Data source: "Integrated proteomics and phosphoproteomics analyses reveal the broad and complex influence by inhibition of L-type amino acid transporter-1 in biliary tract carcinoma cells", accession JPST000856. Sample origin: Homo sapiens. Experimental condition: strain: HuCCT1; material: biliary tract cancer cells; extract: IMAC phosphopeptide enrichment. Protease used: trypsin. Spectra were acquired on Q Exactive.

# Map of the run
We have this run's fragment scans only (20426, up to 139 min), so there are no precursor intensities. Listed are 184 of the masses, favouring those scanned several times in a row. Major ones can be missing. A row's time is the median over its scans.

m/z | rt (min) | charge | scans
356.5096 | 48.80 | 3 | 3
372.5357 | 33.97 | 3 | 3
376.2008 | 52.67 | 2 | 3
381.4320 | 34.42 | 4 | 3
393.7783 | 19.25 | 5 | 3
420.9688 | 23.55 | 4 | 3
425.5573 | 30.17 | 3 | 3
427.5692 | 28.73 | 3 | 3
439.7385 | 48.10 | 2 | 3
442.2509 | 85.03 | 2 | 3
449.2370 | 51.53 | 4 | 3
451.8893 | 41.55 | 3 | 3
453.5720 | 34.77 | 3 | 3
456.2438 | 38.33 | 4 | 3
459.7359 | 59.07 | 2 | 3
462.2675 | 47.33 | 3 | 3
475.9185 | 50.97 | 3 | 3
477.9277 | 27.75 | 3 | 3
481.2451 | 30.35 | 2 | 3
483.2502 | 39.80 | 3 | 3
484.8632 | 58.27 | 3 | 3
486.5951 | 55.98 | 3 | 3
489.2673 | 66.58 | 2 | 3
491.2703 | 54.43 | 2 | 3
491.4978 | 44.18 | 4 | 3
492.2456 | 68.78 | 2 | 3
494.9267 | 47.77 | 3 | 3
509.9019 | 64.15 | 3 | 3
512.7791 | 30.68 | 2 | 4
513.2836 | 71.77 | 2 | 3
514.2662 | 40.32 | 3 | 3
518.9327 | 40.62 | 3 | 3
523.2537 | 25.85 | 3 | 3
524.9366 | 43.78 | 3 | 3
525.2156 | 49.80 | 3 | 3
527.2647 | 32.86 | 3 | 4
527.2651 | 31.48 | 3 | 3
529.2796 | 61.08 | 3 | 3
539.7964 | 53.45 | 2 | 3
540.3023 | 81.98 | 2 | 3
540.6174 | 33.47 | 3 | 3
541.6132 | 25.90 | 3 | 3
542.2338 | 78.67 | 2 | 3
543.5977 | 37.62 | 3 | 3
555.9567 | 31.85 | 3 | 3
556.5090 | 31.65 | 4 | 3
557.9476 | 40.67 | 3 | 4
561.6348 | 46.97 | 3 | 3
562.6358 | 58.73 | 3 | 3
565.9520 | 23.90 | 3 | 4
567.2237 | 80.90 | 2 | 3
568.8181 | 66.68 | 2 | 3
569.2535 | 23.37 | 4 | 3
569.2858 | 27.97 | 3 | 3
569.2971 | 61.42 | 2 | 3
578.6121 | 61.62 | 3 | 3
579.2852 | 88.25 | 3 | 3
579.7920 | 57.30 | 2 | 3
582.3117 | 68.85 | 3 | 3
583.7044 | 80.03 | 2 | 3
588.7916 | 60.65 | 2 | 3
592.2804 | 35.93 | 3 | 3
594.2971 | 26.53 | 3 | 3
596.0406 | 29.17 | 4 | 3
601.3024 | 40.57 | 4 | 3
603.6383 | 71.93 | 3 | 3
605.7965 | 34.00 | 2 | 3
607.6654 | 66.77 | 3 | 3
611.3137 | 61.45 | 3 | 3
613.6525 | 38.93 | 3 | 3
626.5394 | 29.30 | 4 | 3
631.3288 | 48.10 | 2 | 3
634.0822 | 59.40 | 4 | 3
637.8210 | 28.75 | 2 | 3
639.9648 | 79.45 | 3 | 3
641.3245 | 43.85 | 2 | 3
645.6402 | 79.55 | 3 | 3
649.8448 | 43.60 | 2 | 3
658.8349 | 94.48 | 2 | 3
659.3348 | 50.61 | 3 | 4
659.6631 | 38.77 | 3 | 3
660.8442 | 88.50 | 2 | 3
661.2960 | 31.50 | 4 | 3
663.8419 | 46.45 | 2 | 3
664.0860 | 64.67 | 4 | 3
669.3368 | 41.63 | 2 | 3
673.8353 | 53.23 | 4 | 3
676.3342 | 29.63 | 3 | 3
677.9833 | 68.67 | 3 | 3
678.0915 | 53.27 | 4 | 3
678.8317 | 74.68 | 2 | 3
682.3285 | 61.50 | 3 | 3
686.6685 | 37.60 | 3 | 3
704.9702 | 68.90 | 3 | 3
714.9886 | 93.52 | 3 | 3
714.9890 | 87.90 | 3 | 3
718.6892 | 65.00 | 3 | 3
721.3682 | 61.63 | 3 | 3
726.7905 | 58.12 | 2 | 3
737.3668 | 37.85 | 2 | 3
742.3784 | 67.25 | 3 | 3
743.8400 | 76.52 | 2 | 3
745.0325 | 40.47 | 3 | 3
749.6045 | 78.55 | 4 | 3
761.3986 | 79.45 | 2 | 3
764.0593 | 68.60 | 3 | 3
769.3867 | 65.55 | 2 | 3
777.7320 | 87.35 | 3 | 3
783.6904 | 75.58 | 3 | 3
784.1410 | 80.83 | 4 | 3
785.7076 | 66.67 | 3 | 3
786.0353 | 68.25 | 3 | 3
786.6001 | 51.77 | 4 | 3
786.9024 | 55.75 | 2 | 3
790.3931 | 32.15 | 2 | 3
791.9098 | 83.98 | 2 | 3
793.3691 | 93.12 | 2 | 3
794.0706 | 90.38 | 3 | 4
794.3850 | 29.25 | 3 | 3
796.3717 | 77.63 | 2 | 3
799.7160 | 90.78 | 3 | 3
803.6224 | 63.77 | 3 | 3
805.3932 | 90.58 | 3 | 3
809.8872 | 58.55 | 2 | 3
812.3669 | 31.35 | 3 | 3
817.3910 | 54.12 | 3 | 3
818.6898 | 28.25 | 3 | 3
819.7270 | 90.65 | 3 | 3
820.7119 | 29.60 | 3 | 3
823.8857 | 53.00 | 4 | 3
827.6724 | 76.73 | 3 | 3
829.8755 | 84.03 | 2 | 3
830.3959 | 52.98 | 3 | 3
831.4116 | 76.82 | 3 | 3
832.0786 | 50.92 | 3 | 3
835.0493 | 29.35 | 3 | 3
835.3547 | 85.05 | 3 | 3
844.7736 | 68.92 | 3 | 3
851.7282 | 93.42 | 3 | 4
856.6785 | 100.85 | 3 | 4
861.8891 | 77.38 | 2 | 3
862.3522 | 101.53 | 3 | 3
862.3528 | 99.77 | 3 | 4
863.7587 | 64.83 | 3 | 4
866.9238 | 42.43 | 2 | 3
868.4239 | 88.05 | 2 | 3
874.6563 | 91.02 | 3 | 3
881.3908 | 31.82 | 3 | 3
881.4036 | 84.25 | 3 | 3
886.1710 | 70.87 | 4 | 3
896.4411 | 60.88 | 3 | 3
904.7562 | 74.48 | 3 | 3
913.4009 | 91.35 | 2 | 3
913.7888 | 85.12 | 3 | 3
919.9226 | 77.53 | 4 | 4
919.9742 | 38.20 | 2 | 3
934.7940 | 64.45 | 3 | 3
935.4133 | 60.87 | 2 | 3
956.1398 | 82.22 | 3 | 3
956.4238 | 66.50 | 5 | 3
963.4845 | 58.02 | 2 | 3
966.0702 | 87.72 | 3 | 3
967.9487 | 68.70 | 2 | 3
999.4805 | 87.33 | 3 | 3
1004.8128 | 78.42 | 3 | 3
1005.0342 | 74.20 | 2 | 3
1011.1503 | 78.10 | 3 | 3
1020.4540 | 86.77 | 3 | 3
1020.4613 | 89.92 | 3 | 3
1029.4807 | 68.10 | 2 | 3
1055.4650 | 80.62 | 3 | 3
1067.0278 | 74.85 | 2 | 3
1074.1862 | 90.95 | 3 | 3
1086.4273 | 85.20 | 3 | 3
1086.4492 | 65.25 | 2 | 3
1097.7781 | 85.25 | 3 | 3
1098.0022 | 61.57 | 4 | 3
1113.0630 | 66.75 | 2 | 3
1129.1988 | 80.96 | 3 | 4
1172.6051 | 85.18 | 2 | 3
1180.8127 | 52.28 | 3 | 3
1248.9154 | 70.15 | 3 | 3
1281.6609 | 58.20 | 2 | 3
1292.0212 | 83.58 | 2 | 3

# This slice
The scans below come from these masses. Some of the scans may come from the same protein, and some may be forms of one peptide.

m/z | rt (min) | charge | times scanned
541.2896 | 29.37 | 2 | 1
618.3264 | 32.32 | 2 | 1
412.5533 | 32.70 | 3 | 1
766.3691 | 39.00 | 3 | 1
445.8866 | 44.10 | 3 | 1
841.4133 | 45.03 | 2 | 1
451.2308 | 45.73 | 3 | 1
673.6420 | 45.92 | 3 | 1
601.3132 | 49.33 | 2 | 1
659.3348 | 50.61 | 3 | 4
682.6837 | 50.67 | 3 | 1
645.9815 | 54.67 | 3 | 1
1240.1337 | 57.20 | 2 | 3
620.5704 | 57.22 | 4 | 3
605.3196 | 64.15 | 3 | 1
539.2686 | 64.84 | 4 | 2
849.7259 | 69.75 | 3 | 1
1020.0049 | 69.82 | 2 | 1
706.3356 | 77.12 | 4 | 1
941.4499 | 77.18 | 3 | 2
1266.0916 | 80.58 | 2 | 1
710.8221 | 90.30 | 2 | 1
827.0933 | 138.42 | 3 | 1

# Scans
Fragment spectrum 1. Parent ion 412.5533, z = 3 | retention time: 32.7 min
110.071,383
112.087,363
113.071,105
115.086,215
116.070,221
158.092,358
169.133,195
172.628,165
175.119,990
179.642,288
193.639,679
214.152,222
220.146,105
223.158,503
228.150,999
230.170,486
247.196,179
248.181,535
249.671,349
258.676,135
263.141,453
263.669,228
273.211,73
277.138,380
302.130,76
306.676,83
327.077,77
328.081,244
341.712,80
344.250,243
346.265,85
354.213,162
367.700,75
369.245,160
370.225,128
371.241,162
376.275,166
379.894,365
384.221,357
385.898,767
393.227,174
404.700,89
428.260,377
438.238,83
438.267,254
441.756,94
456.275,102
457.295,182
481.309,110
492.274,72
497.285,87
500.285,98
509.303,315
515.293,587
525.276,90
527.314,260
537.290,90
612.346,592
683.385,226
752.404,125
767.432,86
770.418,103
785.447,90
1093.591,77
Peak identities:
* 112.087 = imm(R-NH3)
* 158.092 = y1-NH3
* 175.119 = y1
* 193.639 = b1^2
* 228.150 = b2-H3PO4^2
* 230.170 = intact tag
* 263.669 = b3-H3PO4^2
* 277.138 = b2^2
* 306.676 = y6^2
* 354.213 = y3-NH3
* 371.241 = y3
* 379.894 = p-H3PO4^3
* 384.221 = b6-H3PO4^2
* 404.700 = b5^2
* 428.260 = y4
* 438.238 = internal PSGPV
* 497.285 = y5-H2O
* 515.293 = y5
* 525.276 = a2
* 612.346 = y6
* 683.385 = y7
* 752.404 = y8-H3PO4
* 767.432 = b6-H3PO4
Top hit: (+229.16)-RS(+79.97)APSGPVR, 99%
Protein: RNA-binding motif protein, X chromosome (RBMX, P38159)

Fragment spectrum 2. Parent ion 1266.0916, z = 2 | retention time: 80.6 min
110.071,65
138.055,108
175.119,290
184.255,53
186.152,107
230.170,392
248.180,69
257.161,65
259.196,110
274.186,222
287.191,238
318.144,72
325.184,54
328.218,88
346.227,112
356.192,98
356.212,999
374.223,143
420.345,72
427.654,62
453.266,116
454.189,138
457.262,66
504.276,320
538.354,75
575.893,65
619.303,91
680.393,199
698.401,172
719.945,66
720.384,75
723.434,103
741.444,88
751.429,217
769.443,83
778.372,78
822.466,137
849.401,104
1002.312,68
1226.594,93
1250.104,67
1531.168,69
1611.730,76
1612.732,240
Peak identities:
* 175.119 = y1
* 230.170 = intact tag
* 257.161 = y2-NH3
* 259.196 = a1
* 274.186 = y2
* 287.191 = b1
* 318.144 = internal PYG
* 325.184 = internal PLN
* 356.212 = b2-H3PO4
* 453.266 = b3-H3PO4
* 454.189 = b2
* 504.276 = y4
* 619.303 = y5
* 680.393 = b5-H3PO4
* 751.429 = b6-H3PO4
* 778.372 = b5
* 822.466 = b7-H3PO4
* 849.401 = b6
* 1611.730 = y14
Top hit: (+229.16)-GS(+79.97)PLNAAPYGIESMSQDTEVR, 99%
Protein: Tyrosine-protein phosphatase non-receptor type 1 (PTPN1, P18031)

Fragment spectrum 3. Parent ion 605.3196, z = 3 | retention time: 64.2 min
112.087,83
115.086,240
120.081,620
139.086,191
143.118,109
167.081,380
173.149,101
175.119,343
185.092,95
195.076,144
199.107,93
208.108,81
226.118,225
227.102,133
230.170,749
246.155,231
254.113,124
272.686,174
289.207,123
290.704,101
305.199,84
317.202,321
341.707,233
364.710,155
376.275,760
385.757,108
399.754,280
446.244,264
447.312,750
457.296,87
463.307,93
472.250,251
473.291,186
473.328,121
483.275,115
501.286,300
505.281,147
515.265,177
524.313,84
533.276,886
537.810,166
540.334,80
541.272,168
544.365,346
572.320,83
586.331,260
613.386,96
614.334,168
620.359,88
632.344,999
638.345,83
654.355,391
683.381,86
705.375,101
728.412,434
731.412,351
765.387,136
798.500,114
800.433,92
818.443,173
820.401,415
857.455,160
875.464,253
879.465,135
Peak identities:
* 230.170 = intact tag
* 272.686 = y3^2
* 289.207 = a1
* 317.202 = b1
* 364.710 = y5-H3PO4^2
* 376.275 = y1
* 446.244 = b2
* 447.312 = y2
* 505.281 = a3
* 515.265 = b3-H2O
* 533.276 = b3
* 544.365 = y3
* 613.386 = y4-H3PO4
* 614.334 = b4-H2O
* 632.344 = b4
* 728.412 = y5-H3PO4
* 731.412 = b5
* 800.433 = b6-H2O
* 818.443 = b6
* 857.455 = b7-H2O
* 875.464 = b7
Top hit: (+229.16)-SESVVSGLDS(+79.97)PAK(+229.16), 99%
Protein: Citron Rho-interacting kinase (CIT, O14578)

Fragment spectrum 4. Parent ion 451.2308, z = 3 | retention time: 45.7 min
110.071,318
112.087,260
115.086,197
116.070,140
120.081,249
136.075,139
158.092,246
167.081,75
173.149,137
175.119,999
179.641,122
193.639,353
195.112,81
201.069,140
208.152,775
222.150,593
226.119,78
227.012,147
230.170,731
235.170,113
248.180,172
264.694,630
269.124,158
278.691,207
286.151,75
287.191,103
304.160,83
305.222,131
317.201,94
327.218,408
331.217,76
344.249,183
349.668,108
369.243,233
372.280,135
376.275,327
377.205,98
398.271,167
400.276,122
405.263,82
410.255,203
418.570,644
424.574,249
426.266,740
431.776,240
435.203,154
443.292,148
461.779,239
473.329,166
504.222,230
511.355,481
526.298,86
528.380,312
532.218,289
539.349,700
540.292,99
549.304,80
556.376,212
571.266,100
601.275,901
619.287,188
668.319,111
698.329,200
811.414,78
Peak identities:
* 112.087 = imm(R-NH3)
* 158.092 = y1-NH3
* 175.119 = y1
* 193.639 = b1^2
* 195.112 = internal PP
* 222.150 = b2^2
* 230.170 = intact tag
* 278.691 = b3^2
* 286.151 = y2-H2O
* 304.160 = y2
* 327.218 = b4^2
* 349.668 = y6-H3PO4^2
* 410.255 = b6-H3PO4^2
* 418.570 = p-H3PO4^3
* 426.266 = b2-NH3
* 435.203 = y3
* 443.292 = b2
* 504.222 = y4-H3PO4
* 528.380 = a3
* 539.349 = b3-NH3
* 540.292 = b8-H3PO4^2
* 556.376 = b3
* 601.275 = y5-H3PO4
* 698.329 = y6-H3PO4
* 811.414 = y7-H3PO4
Top hit: (+229.16)-RGLPPS(+79.97)MER, 99%
Protein: RNA-binding motif protein, X chromosome (RBMX, P38159)

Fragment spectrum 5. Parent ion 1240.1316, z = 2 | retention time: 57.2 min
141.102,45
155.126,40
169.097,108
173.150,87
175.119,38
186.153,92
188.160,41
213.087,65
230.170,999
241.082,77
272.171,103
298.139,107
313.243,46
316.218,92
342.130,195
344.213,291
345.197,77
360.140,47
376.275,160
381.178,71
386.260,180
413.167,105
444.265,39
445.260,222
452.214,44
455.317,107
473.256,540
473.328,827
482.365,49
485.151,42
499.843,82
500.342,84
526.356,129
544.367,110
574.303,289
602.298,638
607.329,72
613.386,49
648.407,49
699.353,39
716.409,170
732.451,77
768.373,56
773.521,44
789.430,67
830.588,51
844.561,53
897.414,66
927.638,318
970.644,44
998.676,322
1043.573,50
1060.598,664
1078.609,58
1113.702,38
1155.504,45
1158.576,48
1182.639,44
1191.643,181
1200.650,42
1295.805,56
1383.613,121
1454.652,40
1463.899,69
Peak identities:
* 141.102 = internal AP-CO
* 169.097 = internal AP
* 230.170 = intact tag
* 316.218 = a1
* 344.213 = b1
* 376.275 = y1
* 445.260 = a2
* 455.317 = y2-H2O
* 473.256 = b2
* 473.328 = y2
* 526.356 = internal APK(+229.16)
* 574.303 = a3
* 602.298 = b3
* 699.353 = b4
* 768.373 = b5-H3PO4
* 830.588 = y3
* 897.414 = b6-H3PO4
* 927.638 = y4
* 998.676 = y5
* 1113.702 = y6
* 1155.504 = b8-H3PO4
* 1383.613 = b10-H3PO4
* 1454.652 = b11-H3PO4
Top hit: (+229.16)-NEEPS(+79.97)EEEIDAPK(+229.16)PK(+229.16), 99%
Protein: Nucleolar RNA helicase 2 (DDX21, Q9NR30)

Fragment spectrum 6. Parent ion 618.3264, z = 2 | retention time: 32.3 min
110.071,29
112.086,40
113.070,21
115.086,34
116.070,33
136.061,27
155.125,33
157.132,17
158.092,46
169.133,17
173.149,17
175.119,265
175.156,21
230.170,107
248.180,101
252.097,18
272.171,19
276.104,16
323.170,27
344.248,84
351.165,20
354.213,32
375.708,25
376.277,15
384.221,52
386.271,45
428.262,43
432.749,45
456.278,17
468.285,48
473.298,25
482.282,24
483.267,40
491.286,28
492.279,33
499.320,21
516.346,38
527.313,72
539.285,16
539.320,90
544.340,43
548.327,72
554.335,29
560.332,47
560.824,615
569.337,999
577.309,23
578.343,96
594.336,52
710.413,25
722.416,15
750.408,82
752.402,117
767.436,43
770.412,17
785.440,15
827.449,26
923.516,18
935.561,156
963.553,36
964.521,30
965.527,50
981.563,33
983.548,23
Peak identities:
* 112.086 = imm(R-NH3)
* 158.092 = y1-NH3
* 175.119 = y1
* 230.170 = intact tag
* 354.213 = y3-NH3
* 384.221 = b6-H3PO4^2
* 386.271 = b1
* 428.262 = y4
* 432.749 = b7-H3PO4^2
* 456.278 = b2-NH3
* 473.298 = b2
* 482.282 = b8-H3PO4^2
* 516.346 = a3
* 527.313 = b3-NH3
* 544.340 = b3
* 569.337 = p-H3PO4^2
* 594.336 = y6-H3PO4
* 710.413 = b5-H3PO4
* 752.402 = y8-H3PO4
* 767.436 = b6-H3PO4
* 963.553 = b8-H3PO4
Top hit: (+229.16)-RSAPS(+79.97)GPVR, 99%
Protein: RNA-binding motif protein, X chromosome (RBMX, P38159)

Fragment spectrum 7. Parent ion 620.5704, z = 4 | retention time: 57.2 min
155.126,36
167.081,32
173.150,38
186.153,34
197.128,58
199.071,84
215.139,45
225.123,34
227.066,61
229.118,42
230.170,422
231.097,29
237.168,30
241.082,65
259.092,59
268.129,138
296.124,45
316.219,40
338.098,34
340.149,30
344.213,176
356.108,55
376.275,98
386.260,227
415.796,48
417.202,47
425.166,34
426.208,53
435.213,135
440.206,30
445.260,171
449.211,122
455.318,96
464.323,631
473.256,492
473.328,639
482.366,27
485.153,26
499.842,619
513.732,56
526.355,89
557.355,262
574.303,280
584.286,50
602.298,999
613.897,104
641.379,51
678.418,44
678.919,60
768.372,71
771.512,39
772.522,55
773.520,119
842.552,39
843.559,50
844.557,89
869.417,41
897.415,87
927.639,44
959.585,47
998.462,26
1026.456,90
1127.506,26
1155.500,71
The same neutral mass as scan 5, in a different charge state and at about the same time. Recurring here: that scan's b1, b2, b3, y1, y2 and y4.
Peak identities:
* 229.118 = internal ID
* 230.170 = intact tag
* 231.097 = internal EE-CO
* 237.168 = y2^2
* 241.082 = internal EE-H2O
* 259.092 = internal EE
* 316.219 = a1
* 344.213 = b1
* 376.275 = y1
* 415.796 = y3^2
* 445.260 = a2
* 455.318 = y2-H2O
* 464.323 = y4^2
* 473.256 = b2
* 473.328 = y2
* 499.842 = y5^2
* 526.355 = internal APK(+229.16)
* 557.355 = y6^2
* 574.303 = a3
* 584.286 = b3-H2O
* 602.298 = b3
* 613.897 = y7^2
* 641.379 = internal DAPK(+229.16)
* 678.418 = y8^2
* 678.919 = y8^2 isotope
* 768.372 = b5-H3PO4
* 897.415 = b6-H3PO4
* 927.639 = y4
* 1026.456 = b7-H3PO4
* 1155.500 = b8-H3PO4
Top hit: (+229.16)-NEEPS(+79.97)EEEIDAPK(+229.16)PK(+229.16), 99%
Protein: Nucleolar RNA helicase 2 (DDX21, Q9NR30)

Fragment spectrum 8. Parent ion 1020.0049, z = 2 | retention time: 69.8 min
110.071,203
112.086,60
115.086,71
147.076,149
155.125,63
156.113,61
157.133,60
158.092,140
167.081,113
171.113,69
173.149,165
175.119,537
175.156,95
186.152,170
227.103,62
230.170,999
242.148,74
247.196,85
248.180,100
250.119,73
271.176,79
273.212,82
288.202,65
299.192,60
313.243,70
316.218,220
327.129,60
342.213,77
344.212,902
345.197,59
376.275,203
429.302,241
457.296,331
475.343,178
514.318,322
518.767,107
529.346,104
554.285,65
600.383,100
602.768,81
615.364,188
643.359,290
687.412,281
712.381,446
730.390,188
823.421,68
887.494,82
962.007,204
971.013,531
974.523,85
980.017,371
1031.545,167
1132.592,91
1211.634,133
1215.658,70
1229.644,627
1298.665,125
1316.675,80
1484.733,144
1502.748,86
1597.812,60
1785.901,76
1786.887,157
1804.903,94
Peak identities:
* 112.086 = imm(R-NH3)
* 158.092 = y1-NH3
* 171.113 = internal LG
* 175.119 = y1
* 230.170 = intact tag
* 242.148 = internal AGI
* 271.176 = y2-NH3
* 288.202 = y2
* 316.218 = a1
* 342.213 = y3-NH3
* 344.212 = b1
* 429.302 = a2
* 457.296 = b2
* 514.318 = b3
* 529.346 = y5
* 600.383 = y6
* 615.364 = a4
* 643.359 = b4
* 687.412 = y7
* 712.381 = b5-H3PO4
* 887.494 = y9
* 971.013 = p-H3PO4^2
* 974.523 = y10
* 1031.545 = y11
* 1132.592 = y12
* 1211.634 = y13-H2O
* 1229.644 = y13
* 1298.665 = y14-H3PO4
* 1484.733 = y16-H3PO4
* 1597.812 = y17-H3PO4
Top hit: (+229.16)-NLGES(+79.97)PTGSAESAGIALR, 98%
Protein: Chloride channel protein 2 (CLCN2, P51788)

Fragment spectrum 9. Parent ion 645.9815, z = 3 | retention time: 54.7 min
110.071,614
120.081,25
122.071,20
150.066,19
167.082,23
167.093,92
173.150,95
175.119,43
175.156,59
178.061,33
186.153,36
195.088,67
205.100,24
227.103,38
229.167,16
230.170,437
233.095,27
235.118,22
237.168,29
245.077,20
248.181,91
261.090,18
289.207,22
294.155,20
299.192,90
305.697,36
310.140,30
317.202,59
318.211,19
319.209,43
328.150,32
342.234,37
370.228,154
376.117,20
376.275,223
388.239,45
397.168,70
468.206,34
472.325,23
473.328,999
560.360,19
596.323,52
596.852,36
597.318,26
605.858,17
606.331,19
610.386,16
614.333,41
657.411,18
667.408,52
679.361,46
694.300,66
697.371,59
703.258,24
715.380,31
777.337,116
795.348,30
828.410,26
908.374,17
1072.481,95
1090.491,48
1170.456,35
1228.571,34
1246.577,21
Peak identities:
* 110.071 = imm(H)
* 167.093 = internal GH-CO
* 195.088 = internal GH
* 205.100 = internal TM-CO
* 227.103 = internal PE
* 230.170 = intact tag
* 233.095 = internal TM
* 235.118 = internal HP
* 237.168 = y2^2
* 245.077 = internal ED
* 261.090 = internal ME
* 294.155 = internal VGH
* 305.697 = y3^2
* 310.140 = internal PET-H2O
* 328.150 = internal PET
* 370.228 = b2-H3PO4
* 376.117 = internal MED
* 376.275 = y1
* 397.168 = b1
* 468.206 = b2
* 473.328 = y2
* 596.323 = b4-H3PO4
* 610.386 = y3
* 667.408 = y4
* 694.300 = b4
* 697.371 = b5-H3PO4
* 703.258 = internal PETMED
* 777.337 = b5-H2O
* 795.348 = b5
* 828.410 = b6-H3PO4
* 908.374 = b6-H2O
* 1072.481 = b8-H3PO4
* 1170.456 = b8
* 1228.571 = b10-H3PO4
Top hit: (+229.16)-S(+79.97)APETMEDVGHPK(+229.16), 99%
Protein: Uncharacterized protein C6orf47 (C6orf47, O95873)

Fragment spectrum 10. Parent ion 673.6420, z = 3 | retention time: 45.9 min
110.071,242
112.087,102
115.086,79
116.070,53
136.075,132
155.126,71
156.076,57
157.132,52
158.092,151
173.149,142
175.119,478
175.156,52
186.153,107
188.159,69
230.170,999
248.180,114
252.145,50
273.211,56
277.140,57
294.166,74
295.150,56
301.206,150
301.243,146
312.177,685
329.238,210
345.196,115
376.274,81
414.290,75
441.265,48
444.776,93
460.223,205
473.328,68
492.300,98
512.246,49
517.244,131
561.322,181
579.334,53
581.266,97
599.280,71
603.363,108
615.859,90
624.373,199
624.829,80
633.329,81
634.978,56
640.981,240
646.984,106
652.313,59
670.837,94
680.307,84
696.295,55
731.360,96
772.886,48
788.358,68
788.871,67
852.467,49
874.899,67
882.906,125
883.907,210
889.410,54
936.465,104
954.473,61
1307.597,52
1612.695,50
Peak identities:
* 112.087 = imm(R-NH3)
* 136.075 = imm(Y)
* 158.092 = y1-NH3
* 175.119 = y1
* 230.170 = intact tag
* 345.196 = b1
* 460.223 = b2
* 512.246 = y4
* 517.244 = b3
* 581.266 = y5-H3PO4
* 640.981 = p-H3PO4^3
* 652.313 = a4
* 670.837 = b8^2
* 680.307 = b4
* 696.295 = y6-H3PO4
* 731.360 = y11-H3PO4^2
* 788.871 = y12-H3PO4^2
Top hit: (+229.16)-DDGYSTK(+229.16)DS(+79.97)YSSR, 70%; (+229.16)-DDGYS(+79.97)TK(+229.16)DSYSSR, 10%; (+229.16)-DDGYSTK(+229.16)DSYSS(+79.97)R, 5%; (+229.16)-DDGYST(+79.97)K(+229.16)DSYSSR, 5%
Protein: RNA-binding motif protein, X chromosome (RBMX, P38159) (or a close relative)

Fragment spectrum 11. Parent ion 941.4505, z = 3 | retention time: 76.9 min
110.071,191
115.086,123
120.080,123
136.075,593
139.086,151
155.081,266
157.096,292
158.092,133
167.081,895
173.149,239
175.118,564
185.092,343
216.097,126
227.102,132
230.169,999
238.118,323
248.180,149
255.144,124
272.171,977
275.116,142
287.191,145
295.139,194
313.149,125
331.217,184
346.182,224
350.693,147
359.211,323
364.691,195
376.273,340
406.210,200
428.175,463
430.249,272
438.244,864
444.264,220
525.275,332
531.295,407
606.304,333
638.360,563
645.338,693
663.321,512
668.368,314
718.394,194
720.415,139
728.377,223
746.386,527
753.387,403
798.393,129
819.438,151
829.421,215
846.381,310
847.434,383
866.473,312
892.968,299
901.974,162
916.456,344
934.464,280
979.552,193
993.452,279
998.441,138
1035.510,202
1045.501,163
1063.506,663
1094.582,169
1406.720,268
Peak identities:
* 157.096 = internal PS-CO
* 158.092 = y1-NH3
* 167.081 = internal PS-H2O
* 175.118 = y1
* 185.092 = internal PS
* 216.097 = internal TN
* 227.102 = internal EP
* 230.169 = intact tag
* 255.144 = y2-NH3
* 272.171 = y2
* 295.139 = internal PSQ-H2O
* 313.149 = internal PSQ
* 331.217 = a1
* 359.211 = b1
* 428.175 = internal PSQD
* 430.249 = b2
* 438.244 = y4-H3PO4
* 525.275 = y5-H3PO4
* 531.295 = b3
* 638.360 = y6-H3PO4
* 645.338 = b4
* 718.394 = a5
* 728.377 = b5-H2O
* 746.386 = b5
* 753.387 = y7-H3PO4
* 819.438 = a6
* 829.421 = b6-H2O
* 847.434 = b6
* 866.473 = y8-H3PO4
* 916.456 = b7-H2O
* 934.464 = b7
* 979.552 = y9-H3PO4
* 1035.510 = a8
* 1045.501 = b8-H2O
* 1063.506 = b8
* 1094.582 = y10-H3PO4
* 1406.720 = y13-H3PO4
Top hit: (+229.16)-EATNTTSEPSAPSQDLLDLSPS(+79.97)PR, 95%
Protein: TOM1-like protein 1 (TOM1L1, O75674)

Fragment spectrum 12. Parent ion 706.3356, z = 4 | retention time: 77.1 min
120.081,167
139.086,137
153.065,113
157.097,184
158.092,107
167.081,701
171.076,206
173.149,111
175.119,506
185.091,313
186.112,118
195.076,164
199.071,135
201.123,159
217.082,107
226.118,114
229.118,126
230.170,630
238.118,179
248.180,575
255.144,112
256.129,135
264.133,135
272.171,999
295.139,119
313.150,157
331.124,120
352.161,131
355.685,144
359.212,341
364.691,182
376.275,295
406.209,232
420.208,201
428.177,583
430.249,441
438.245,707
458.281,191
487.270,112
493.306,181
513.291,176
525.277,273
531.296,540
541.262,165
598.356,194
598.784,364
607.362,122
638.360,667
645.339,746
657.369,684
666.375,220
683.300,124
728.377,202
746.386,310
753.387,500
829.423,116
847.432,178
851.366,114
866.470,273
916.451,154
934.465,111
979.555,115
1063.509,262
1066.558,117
Same neutral mass as scan 11, at another charge and at about the same time. Recurring here: that scan's b3, b4, b5, b6, b7, b8, y1 and y2.
Peak identities:
* 157.097 = internal PS-CO
* 158.092 = y1-NH3
* 167.081 = internal PS-H2O
* 175.119 = y1
* 185.091 = internal PS
* 199.071 = internal SE-H2O
* 201.123 = internal LS
* 217.082 = internal SE
* 229.118 = internal DL
* 230.170 = intact tag
* 238.118 = internal PSA-H2O
* 255.144 = y2-NH3
* 256.129 = internal PSA
* 272.171 = y2
* 295.139 = internal PSQ-H2O
* 313.150 = internal PSQ
* 331.124 = internal SQD
* 359.212 = b1
* 428.177 = internal PSQD
* 430.249 = b2
* 438.245 = y4-H3PO4
* 513.291 = b3-H2O
* 525.277 = y5-H3PO4
* 531.296 = b3
* 541.262 = internal PSQDL
* 638.360 = y6-H3PO4
* 645.339 = b4
* 728.377 = b5-H2O
* 746.386 = b5
* 753.387 = y7-H3PO4
* 829.423 = b6-H2O
* 847.432 = b6
* 851.366 = y7
* 866.470 = y8-H3PO4
* 916.451 = b7-H2O
* 934.465 = b7
* 979.555 = y9-H3PO4
* 1063.509 = b8
Top hit: (+229.16)-EATNTTSEPSAPSQDLLDLSPS(+79.97)PR, 95%
Protein: TOM1-like protein 1 (TOM1L1, O75674)

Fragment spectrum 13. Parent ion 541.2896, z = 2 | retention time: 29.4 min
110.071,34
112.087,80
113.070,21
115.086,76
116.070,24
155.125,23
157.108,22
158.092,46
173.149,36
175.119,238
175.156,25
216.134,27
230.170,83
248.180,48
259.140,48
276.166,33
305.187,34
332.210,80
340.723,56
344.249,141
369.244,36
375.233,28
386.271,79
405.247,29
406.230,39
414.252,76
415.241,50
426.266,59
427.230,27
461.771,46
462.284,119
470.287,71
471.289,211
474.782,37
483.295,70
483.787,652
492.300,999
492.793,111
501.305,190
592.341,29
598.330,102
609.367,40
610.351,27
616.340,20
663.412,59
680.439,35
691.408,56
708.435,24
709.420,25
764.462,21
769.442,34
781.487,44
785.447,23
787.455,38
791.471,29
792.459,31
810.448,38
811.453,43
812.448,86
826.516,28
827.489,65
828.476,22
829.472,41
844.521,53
Peak identities:
* 112.087 = imm(R-NH3)
* 157.108 = y1-H2O
* 158.092 = y1-NH3
* 175.119 = y1
* 230.170 = intact tag
* 259.140 = y2-NH3
* 276.166 = y2
* 305.187 = b4-H3PO4^2
* 375.233 = y3
* 386.271 = b1
* 405.247 = b6-H3PO4^2
* 426.266 = b2-NH3
* 492.300 = p-H3PO4^2
* 598.330 = y6-H3PO4
* 609.367 = b4-H3PO4
* 708.435 = b5-H3PO4
Top hit: (+229.16)-RGPS(+79.97)VTR, 90%
Protein: Chloride channel protein 2 (CLCN2, P51788)

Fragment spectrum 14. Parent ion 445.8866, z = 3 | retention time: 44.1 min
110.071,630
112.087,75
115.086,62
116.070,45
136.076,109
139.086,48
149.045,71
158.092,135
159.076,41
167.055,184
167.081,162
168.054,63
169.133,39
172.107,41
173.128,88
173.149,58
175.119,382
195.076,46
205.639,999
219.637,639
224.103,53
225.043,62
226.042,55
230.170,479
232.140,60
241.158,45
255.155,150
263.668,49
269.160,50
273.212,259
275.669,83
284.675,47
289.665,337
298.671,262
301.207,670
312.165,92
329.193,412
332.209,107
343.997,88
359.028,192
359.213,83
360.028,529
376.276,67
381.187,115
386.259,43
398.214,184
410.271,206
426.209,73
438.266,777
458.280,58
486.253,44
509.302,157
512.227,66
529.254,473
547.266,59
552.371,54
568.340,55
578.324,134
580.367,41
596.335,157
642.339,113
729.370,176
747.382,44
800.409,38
Peak identities:
* 110.071 = imm(H)
* 112.087 = imm(R-NH3)
* 158.092 = y1-NH3
* 159.076 = internal AS
* 175.119 = y1
* 219.637 = b2^2
* 230.170 = intact tag
* 232.140 = y2
* 255.155 = b3^2
* 273.212 = a1
* 289.665 = b4-H2O^2
* 298.671 = b4^2
* 301.207 = b1
* 312.165 = y3-NH3
* 329.193 = y3
* 398.214 = y4-H3PO4
* 410.271 = a2
* 438.266 = b2
* 509.302 = b3
* 529.254 = y5-H3PO4
* 568.340 = a4
* 578.324 = b4-H2O
* 596.335 = b4
* 642.339 = y6-H3PO4
* 729.370 = y7-H3PO4
* 800.409 = y8-H3PO4
Top hit: (+229.16)-AHASLMS(+79.97)PGR, 99%
Protein: Protein NPAT (NPAT, Q14207)

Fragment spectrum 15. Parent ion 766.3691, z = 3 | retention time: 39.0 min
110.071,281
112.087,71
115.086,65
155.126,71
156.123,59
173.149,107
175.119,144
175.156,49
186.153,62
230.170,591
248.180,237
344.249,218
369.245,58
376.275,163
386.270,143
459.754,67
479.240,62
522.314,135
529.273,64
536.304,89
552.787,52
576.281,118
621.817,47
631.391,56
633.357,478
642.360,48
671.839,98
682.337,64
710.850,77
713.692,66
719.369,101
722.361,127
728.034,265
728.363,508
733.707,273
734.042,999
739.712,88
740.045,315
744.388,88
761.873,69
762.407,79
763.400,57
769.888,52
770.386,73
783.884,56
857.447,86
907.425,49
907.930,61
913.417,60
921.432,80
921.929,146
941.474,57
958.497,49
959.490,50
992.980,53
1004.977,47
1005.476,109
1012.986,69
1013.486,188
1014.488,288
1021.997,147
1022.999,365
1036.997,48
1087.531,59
Peak identities:
* 110.071 = imm(H)
* 112.087 = imm(R-NH3)
* 230.170 = intact tag
* 376.275 = y1
* 386.270 = b1
* 459.754 = y5^2
* 529.273 = b2-NH3
* 536.304 = y2
* 552.787 = y7^2
* 631.391 = a3
* 633.357 = y3
* 642.360 = b3-NH3
* 671.839 = y9^2
* 719.369 = b10-H3PO4^2
* 733.707 = p-H3PO4^3
* 744.388 = y4-H2O
* 762.407 = y4
* 783.884 = b11-H3PO4^2
* 857.447 = b5-H3PO4
* 907.425 = y13-H3PO4^2
* 907.930 = y13-H3PO4^2 isotope
* 958.497 = b6-H3PO4
* 1087.531 = y7-NH3
Top hit: (+229.16)-RC(+57.02)LS(+79.97)ETHGEREPC(+57.02)K(+229.16), 90%; (+229.16)-RC(+57.02)LSET(+79.97)HGEREPC(+57.02)K(+229.16), 5%
Protein: E3 SUMO-protein ligase CBX4 (CBX4, O00257)

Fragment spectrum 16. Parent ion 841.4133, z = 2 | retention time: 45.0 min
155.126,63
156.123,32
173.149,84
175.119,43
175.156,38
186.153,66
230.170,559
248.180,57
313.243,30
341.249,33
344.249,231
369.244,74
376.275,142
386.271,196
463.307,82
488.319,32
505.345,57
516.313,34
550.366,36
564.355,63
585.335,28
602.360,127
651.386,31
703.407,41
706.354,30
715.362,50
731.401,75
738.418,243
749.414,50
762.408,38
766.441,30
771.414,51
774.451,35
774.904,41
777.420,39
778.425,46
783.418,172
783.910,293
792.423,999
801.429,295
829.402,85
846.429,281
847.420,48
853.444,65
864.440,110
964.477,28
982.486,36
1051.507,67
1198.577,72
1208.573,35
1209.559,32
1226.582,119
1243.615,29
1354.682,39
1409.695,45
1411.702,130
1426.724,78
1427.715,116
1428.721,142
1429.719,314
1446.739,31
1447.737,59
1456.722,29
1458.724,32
Peak identities:
* 230.170 = intact tag
* 376.275 = y1
* 386.271 = b1
* 463.307 = y2
* 505.345 = a2
* 516.313 = b2-NH3
* 564.355 = y3
* 602.360 = b3-H3PO4
* 651.386 = y4
* 731.401 = b4-H3PO4
* 738.418 = y5
* 792.423 = p-H3PO4^2
* 846.429 = b5-H3PO4
* 853.444 = y6
* 964.477 = y7-H2O
* 982.486 = y7
* 1051.507 = y8-H3PO4
* 1198.577 = y9-H3PO4
* 1208.573 = b9-H3PO4
Top hit: (+229.16)-RFS(+79.97)EDSSTSK(+229.16), 95%; (+229.16)-RFSEDS(+79.97)STSK(+229.16), 5%
Protein: Protein NPAT (NPAT, Q14207)

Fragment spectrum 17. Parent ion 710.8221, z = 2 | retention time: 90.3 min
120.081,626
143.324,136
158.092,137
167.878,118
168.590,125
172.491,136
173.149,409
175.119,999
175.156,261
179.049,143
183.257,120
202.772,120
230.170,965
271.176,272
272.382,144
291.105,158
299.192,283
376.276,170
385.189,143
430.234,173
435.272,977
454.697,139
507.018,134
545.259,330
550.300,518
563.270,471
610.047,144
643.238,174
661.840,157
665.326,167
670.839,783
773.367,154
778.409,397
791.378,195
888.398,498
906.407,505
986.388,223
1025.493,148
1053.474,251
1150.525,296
Peak identities:
* 120.081 = imm(F)
* 158.092 = y1-NH3
* 175.119 = y1
* 230.170 = intact tag
* 271.176 = y2-NH3
* 430.234 = b2-H3PO4
* 435.272 = y3
* 545.259 = b3-H3PO4
* 550.300 = y4
* 643.238 = b3
* 661.840 = p-H3PO4^2
* 665.326 = y5
* 773.367 = b5-H3PO4
* 778.409 = y6
* 888.398 = b6-H3PO4
Top hit: (+229.16)-S(+79.97)MDIDDFIR, 99%
Protein: Dimethyladenosine transferase (DIMT1, Q9UNQ2)

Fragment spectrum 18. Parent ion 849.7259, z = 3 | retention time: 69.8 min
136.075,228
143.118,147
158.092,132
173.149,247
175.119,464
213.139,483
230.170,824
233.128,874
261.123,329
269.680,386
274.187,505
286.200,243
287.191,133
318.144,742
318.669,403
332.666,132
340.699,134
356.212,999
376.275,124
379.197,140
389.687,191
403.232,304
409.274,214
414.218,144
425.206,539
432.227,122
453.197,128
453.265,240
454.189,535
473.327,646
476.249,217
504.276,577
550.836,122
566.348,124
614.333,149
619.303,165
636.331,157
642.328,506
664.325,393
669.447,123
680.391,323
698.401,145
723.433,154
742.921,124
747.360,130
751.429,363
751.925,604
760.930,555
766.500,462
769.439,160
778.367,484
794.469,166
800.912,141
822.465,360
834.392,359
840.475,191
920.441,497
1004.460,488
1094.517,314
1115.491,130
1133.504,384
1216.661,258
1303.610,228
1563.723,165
Against scan 2, this peptide measures about 15.99 Da heavier. Recurring here: scan 2's b1, b2, b5, y1, y2, y4 and y5.
Peak identities:
* 136.075 = imm(Y)
* 158.092 = y1-NH3
* 175.119 = y1
* 230.170 = intact tag
* 274.187 = y2
* 287.191 = b1
* 318.144 = internal PYG
* 356.212 = b2-H3PO4
* 403.232 = y3
* 453.265 = b3-H3PO4
* 454.189 = b2
* 504.276 = y4
* 566.348 = b4-H3PO4
* 619.303 = y5
* 636.331 = a4
* 664.325 = b4
* 680.391 = b5-H3PO4
* 747.360 = y6
* 751.429 = b6-H3PO4
* 778.367 = b5
* 822.465 = b7-H3PO4
* 834.392 = y7
* 920.441 = b7
* 1004.460 = y9-CH4SO
* 1133.504 = y10-CH4SO
* 1303.610 = y12-CH4SO
* 1563.723 = y14-CH4SO
Top hit: (+229.16)-GS(+79.97)PLNAAPYGIESM(+15.99)SQDTEVR, 99%
Protein: Tyrosine-protein phosphatase non-receptor type 1 (PTPN1, P18031)

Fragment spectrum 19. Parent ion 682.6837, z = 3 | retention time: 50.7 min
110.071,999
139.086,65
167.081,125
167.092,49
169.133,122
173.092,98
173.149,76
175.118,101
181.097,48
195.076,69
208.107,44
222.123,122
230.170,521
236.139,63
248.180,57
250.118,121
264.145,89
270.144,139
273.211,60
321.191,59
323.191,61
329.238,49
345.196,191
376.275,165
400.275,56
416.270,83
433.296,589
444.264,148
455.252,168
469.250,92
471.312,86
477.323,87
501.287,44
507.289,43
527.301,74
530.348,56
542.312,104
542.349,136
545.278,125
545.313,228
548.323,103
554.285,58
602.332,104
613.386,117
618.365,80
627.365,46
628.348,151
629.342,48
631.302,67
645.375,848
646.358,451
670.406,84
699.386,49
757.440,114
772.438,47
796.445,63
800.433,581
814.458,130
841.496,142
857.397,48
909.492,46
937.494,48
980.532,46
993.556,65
Peak identities:
* 110.071 = imm(H)
* 230.170 = intact tag
* 323.191 = y4^2
* 345.196 = b1
* 376.275 = y1
* 416.270 = a2
* 433.296 = y2
* 444.264 = b2
* 469.250 = b7^2
* 527.301 = b3-H2O
* 545.313 = b3
* 548.323 = y3
* 554.285 = b9-H3PO4^2
* 618.365 = a4
* 627.365 = y4-H2O
* 628.348 = b4-H2O
* 645.375 = y4
* 646.358 = b4
* 772.438 = a6
* 800.433 = b6
* 841.496 = y6
* 909.492 = a7
* 937.494 = b7
Top hit: (+229.16)-DVTTPGHST(+79.97)PVPDGK(+229.16), 70%; (+229.16)-DVTTPGHS(+79.97)TPVPDGK(+229.16), 25%
Protein: Mediator of RNA polymerase II transcription subunit 13-like (MED13L, Q71F56)

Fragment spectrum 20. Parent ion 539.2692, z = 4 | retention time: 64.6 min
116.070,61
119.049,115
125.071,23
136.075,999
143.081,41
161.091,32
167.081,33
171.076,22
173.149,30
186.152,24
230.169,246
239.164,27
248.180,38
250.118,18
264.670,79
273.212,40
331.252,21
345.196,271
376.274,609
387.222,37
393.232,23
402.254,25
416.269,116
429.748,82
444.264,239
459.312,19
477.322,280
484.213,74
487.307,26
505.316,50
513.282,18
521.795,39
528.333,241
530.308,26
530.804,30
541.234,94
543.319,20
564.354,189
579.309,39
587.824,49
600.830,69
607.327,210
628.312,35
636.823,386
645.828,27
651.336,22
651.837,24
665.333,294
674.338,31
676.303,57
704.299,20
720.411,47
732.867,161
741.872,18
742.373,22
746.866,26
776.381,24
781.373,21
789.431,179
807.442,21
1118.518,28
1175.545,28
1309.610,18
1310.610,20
Peak identities:
* 136.075 = imm(Y)
* 230.169 = intact tag
* 239.164 = y2^2
* 345.196 = b1
* 376.274 = y1
* 416.269 = a2
* 444.264 = b2
* 459.312 = y2-H2O
* 477.322 = y2
* 484.213 = internal PRDD
* 521.795 = b7-H3PO4^2
* 541.234 = internal PRDDG
* 564.354 = y3
* 579.309 = b8-H3PO4^2
* 607.327 = b3
* 636.823 = b9-H3PO4^2
* 665.333 = b10-H3PO4^2
* 704.299 = internal PRDDGY
* 720.411 = b4
* 746.866 = b11-H3PO4^2
* 789.431 = b5-H3PO4
Top hit: (+229.16)-DVYLS(+79.97)PRDDGYSTK(+229.16), 99%
Protein: RNA-binding motif protein, X chromosome (RBMX, P38159) (or a close relative)

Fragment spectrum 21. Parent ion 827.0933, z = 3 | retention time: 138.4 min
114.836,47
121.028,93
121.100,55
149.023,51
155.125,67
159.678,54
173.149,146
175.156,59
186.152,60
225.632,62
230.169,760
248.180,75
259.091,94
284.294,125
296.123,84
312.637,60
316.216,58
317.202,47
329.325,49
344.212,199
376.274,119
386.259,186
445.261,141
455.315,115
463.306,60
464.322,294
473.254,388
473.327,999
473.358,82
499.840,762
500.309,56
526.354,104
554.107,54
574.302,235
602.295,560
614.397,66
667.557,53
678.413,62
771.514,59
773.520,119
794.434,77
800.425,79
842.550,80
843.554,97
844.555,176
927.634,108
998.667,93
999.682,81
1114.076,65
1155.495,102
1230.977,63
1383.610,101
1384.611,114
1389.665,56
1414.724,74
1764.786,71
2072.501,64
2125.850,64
The same neutral mass as scan 7, in a different charge state, but 81 min later. The peaks in common include that scan's b2, b3, y1, y2, y4, y4^2, y5^2 and y8^2.
Peak identities:
* 230.169 = intact tag
* 259.091 = internal EE
* 316.216 = a1
* 344.212 = b1
* 376.274 = y1
* 445.261 = a2
* 455.315 = y2-H2O
* 464.322 = y4^2
* 473.254 = b2
* 473.327 = y2
* 499.840 = y5^2
* 526.354 = internal APK(+229.16)
* 574.302 = a3
* 602.295 = b3
* 678.413 = y8^2
* 794.434 = p-H3PO4^3
* 927.634 = y4
* 998.667 = y5
* 1155.495 = b8-H3PO4
* 1383.610 = b10-H3PO4
* 1384.611 = b10-H3PO4 isotope
Top hit: (+229.16)-NEEPS(+79.97)EEEIDAPK(+229.16)PK(+229.16), 99%
Protein: Nucleolar RNA helicase 2 (DDX21, Q9NR30)

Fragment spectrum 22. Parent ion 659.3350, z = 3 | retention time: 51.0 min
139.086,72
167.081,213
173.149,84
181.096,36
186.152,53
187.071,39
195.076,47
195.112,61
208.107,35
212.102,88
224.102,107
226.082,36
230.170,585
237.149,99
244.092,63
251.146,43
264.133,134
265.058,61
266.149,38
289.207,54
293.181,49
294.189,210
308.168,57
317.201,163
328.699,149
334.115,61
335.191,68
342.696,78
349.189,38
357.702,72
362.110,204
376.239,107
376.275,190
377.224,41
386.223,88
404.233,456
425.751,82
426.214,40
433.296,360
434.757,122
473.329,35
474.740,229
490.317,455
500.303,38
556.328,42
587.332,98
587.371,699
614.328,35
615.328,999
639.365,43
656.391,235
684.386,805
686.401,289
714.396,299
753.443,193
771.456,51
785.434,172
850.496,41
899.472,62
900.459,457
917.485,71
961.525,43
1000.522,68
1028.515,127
Peak identities:
* 195.112 = internal PP
* 212.102 = internal PN
* 230.170 = intact tag
* 237.149 = y3-NH3^2
* 265.058 = internal PS(+79.97)
* 289.207 = a1
* 294.189 = y4^2
* 317.201 = b1
* 328.699 = y5-H3PO4^2
* 362.110 = internal PPS(+79.97)
* 376.239 = a2
* 376.275 = y1
* 377.224 = y6-H3PO4^2
* 386.223 = b2-H2O
* 404.233 = b2
* 425.751 = y7-H3PO4^2
* 426.214 = y6^2
* 433.296 = y2
* 474.740 = y7^2
* 490.317 = y3
* 587.332 = a4
* 587.371 = y4
* 615.328 = b4
* 656.391 = y5-H3PO4
* 686.401 = a5
* 714.396 = b5
* 753.443 = y6-H3PO4
* 785.434 = b6
* 850.496 = y7-H3PO4
* 899.472 = b7
Top hit: (+229.16)-SSPNVANQPPS(+79.97)PGGK(+229.16) with an M+1 precursor, 90%
Protein: Afadin (AFDN, P55196)

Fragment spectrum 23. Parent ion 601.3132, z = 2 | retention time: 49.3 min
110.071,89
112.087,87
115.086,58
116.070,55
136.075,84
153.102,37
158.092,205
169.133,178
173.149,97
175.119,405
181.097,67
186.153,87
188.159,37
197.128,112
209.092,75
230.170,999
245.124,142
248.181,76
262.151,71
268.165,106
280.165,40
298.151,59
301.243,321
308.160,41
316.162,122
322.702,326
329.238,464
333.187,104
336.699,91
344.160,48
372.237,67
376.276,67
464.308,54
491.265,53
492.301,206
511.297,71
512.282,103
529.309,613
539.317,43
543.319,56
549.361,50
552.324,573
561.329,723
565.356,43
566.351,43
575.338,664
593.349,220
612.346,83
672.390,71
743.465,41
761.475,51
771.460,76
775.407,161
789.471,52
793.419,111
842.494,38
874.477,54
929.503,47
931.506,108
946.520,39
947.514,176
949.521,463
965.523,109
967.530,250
Peak identities:
* 112.087 = imm(R-NH3)
* 136.075 = imm(Y)
* 158.092 = y1-NH3
* 169.133 = internal PV-CO
* 175.119 = y1
* 197.128 = internal PV
* 230.170 = intact tag
* 245.124 = y2-NH3
* 262.151 = y2
* 268.165 = internal PVA
* 301.243 = a1
* 316.162 = y3-NH3
* 329.238 = b1
* 333.187 = y3
* 464.308 = a2
* 492.301 = b2
* 511.297 = y5-H2O
* 512.282 = y5-NH3
* 529.309 = y5
* 552.324 = p-H3PO4^2
* 575.338 = b3-H3PO4
* 612.346 = y6-H3PO4
* 672.390 = b4-H3PO4
* 771.460 = b5-H3PO4
* 775.407 = y7-H3PO4
* 842.494 = b6-H3PO4
Top hit: (+229.16)-VYT(+79.97)PVASR, 99%
Protein: E3 ubiquitin-protein ligase RAD18 (RAD18, Q9NS91)

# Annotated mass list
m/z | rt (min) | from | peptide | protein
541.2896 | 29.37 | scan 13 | (+229.16)-RGPS(+79.97)VTR | CLCN2
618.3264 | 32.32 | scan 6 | (+229.16)-RSAPS(+79.97)GPVR | RBMX
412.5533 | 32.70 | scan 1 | (+229.16)-RS(+79.97)APSGPVR | RBMX
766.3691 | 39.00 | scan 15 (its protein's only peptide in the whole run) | (+229.16)-RC(+57.02)LS(+79.97)ETHGEREPC(+57.02)K(+229.16) (site uncertain) | CBX4 (rests on one peptide)
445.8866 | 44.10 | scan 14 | (+229.16)-AHASLMS(+79.97)PGR | NPAT
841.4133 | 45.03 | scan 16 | (+229.16)-RFS(+79.97)EDSSTSK(+229.16) (site uncertain) | NPAT
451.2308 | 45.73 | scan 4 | (+229.16)-RGLPPS(+79.97)MER | RBMX
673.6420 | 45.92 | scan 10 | (+229.16)-DDGYSTK(+229.16)DS(+79.97)YSSR (site uncertain) | RBMX (or a close relative)
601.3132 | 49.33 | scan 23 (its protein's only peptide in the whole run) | (+229.16)-VYT(+79.97)PVASR | RAD18 (rests on one peptide)
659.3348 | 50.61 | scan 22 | (+229.16)-SSPNVANQPPS(+79.97)PGGK(+229.16) with an M+1 precursor | AFDN
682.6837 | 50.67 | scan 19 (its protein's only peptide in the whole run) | (+229.16)-DVTTPGHST(+79.97)PVPDGK(+229.16) (site uncertain) | MED13L (rests on one peptide)
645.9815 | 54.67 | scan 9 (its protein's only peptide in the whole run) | (+229.16)-S(+79.97)APETMEDVGHPK(+229.16) | C6orf47 (rests on one peptide)
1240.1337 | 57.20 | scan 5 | (+229.16)-NEEPS(+79.97)EEEIDAPK(+229.16)PK(+229.16) | DDX21
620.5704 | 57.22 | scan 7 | (+229.16)-NEEPS(+79.97)EEEIDAPK(+229.16)PK(+229.16) | DDX21
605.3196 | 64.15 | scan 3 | (+229.16)-SESVVSGLDS(+79.97)PAK(+229.16) | CIT
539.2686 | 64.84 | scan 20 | (+229.16)-DVYLS(+79.97)PRDDGYSTK(+229.16) | RBMX (or a close relative)
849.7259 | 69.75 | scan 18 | (+229.16)-GS(+79.97)PLNAAPYGIESM(+15.99)SQDTEVR | PTPN1
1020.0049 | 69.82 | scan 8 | (+229.16)-NLGES(+79.97)PTGSAESAGIALR | CLCN2
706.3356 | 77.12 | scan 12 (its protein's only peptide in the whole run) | (+229.16)-EATNTTSEPSAPSQDLLDLSPS(+79.97)PR | TOM1L1 (rests on one peptide)
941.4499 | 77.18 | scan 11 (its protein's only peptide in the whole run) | (+229.16)-EATNTTSEPSAPSQDLLDLSPS(+79.97)PR | TOM1L1 (rests on one peptide)
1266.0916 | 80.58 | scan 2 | (+229.16)-GS(+79.97)PLNAAPYGIESMSQDTEVR | PTPN1
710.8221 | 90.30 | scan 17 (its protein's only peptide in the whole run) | (+229.16)-S(+79.97)MDIDDFIR | DIMT1 (rests on one peptide)
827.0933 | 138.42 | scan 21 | (+229.16)-NEEPS(+79.97)EEEIDAPK(+229.16)PK(+229.16) | DDX21

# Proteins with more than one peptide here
- Scans 1, 4, 6, 10 and 20: 4 peptides of RNA-binding motif protein, X chromosome (RBMX, P38159). These scans cover residues 164-172, 204-223 and 347-355 of its 391 residues. 2 of the peptides could also come from a close relative.
- Scans 8 and 13: 2 peptides of Chloride channel protein 2 (CLCN2, P51788). These scans cover residues 701-725 of its 898 residues.
- Scans 14 and 16: 2 peptides of Protein NPAT (NPAT, Q14207). These scans cover residues 201-210 and 1294-1303 of its 1427 residues.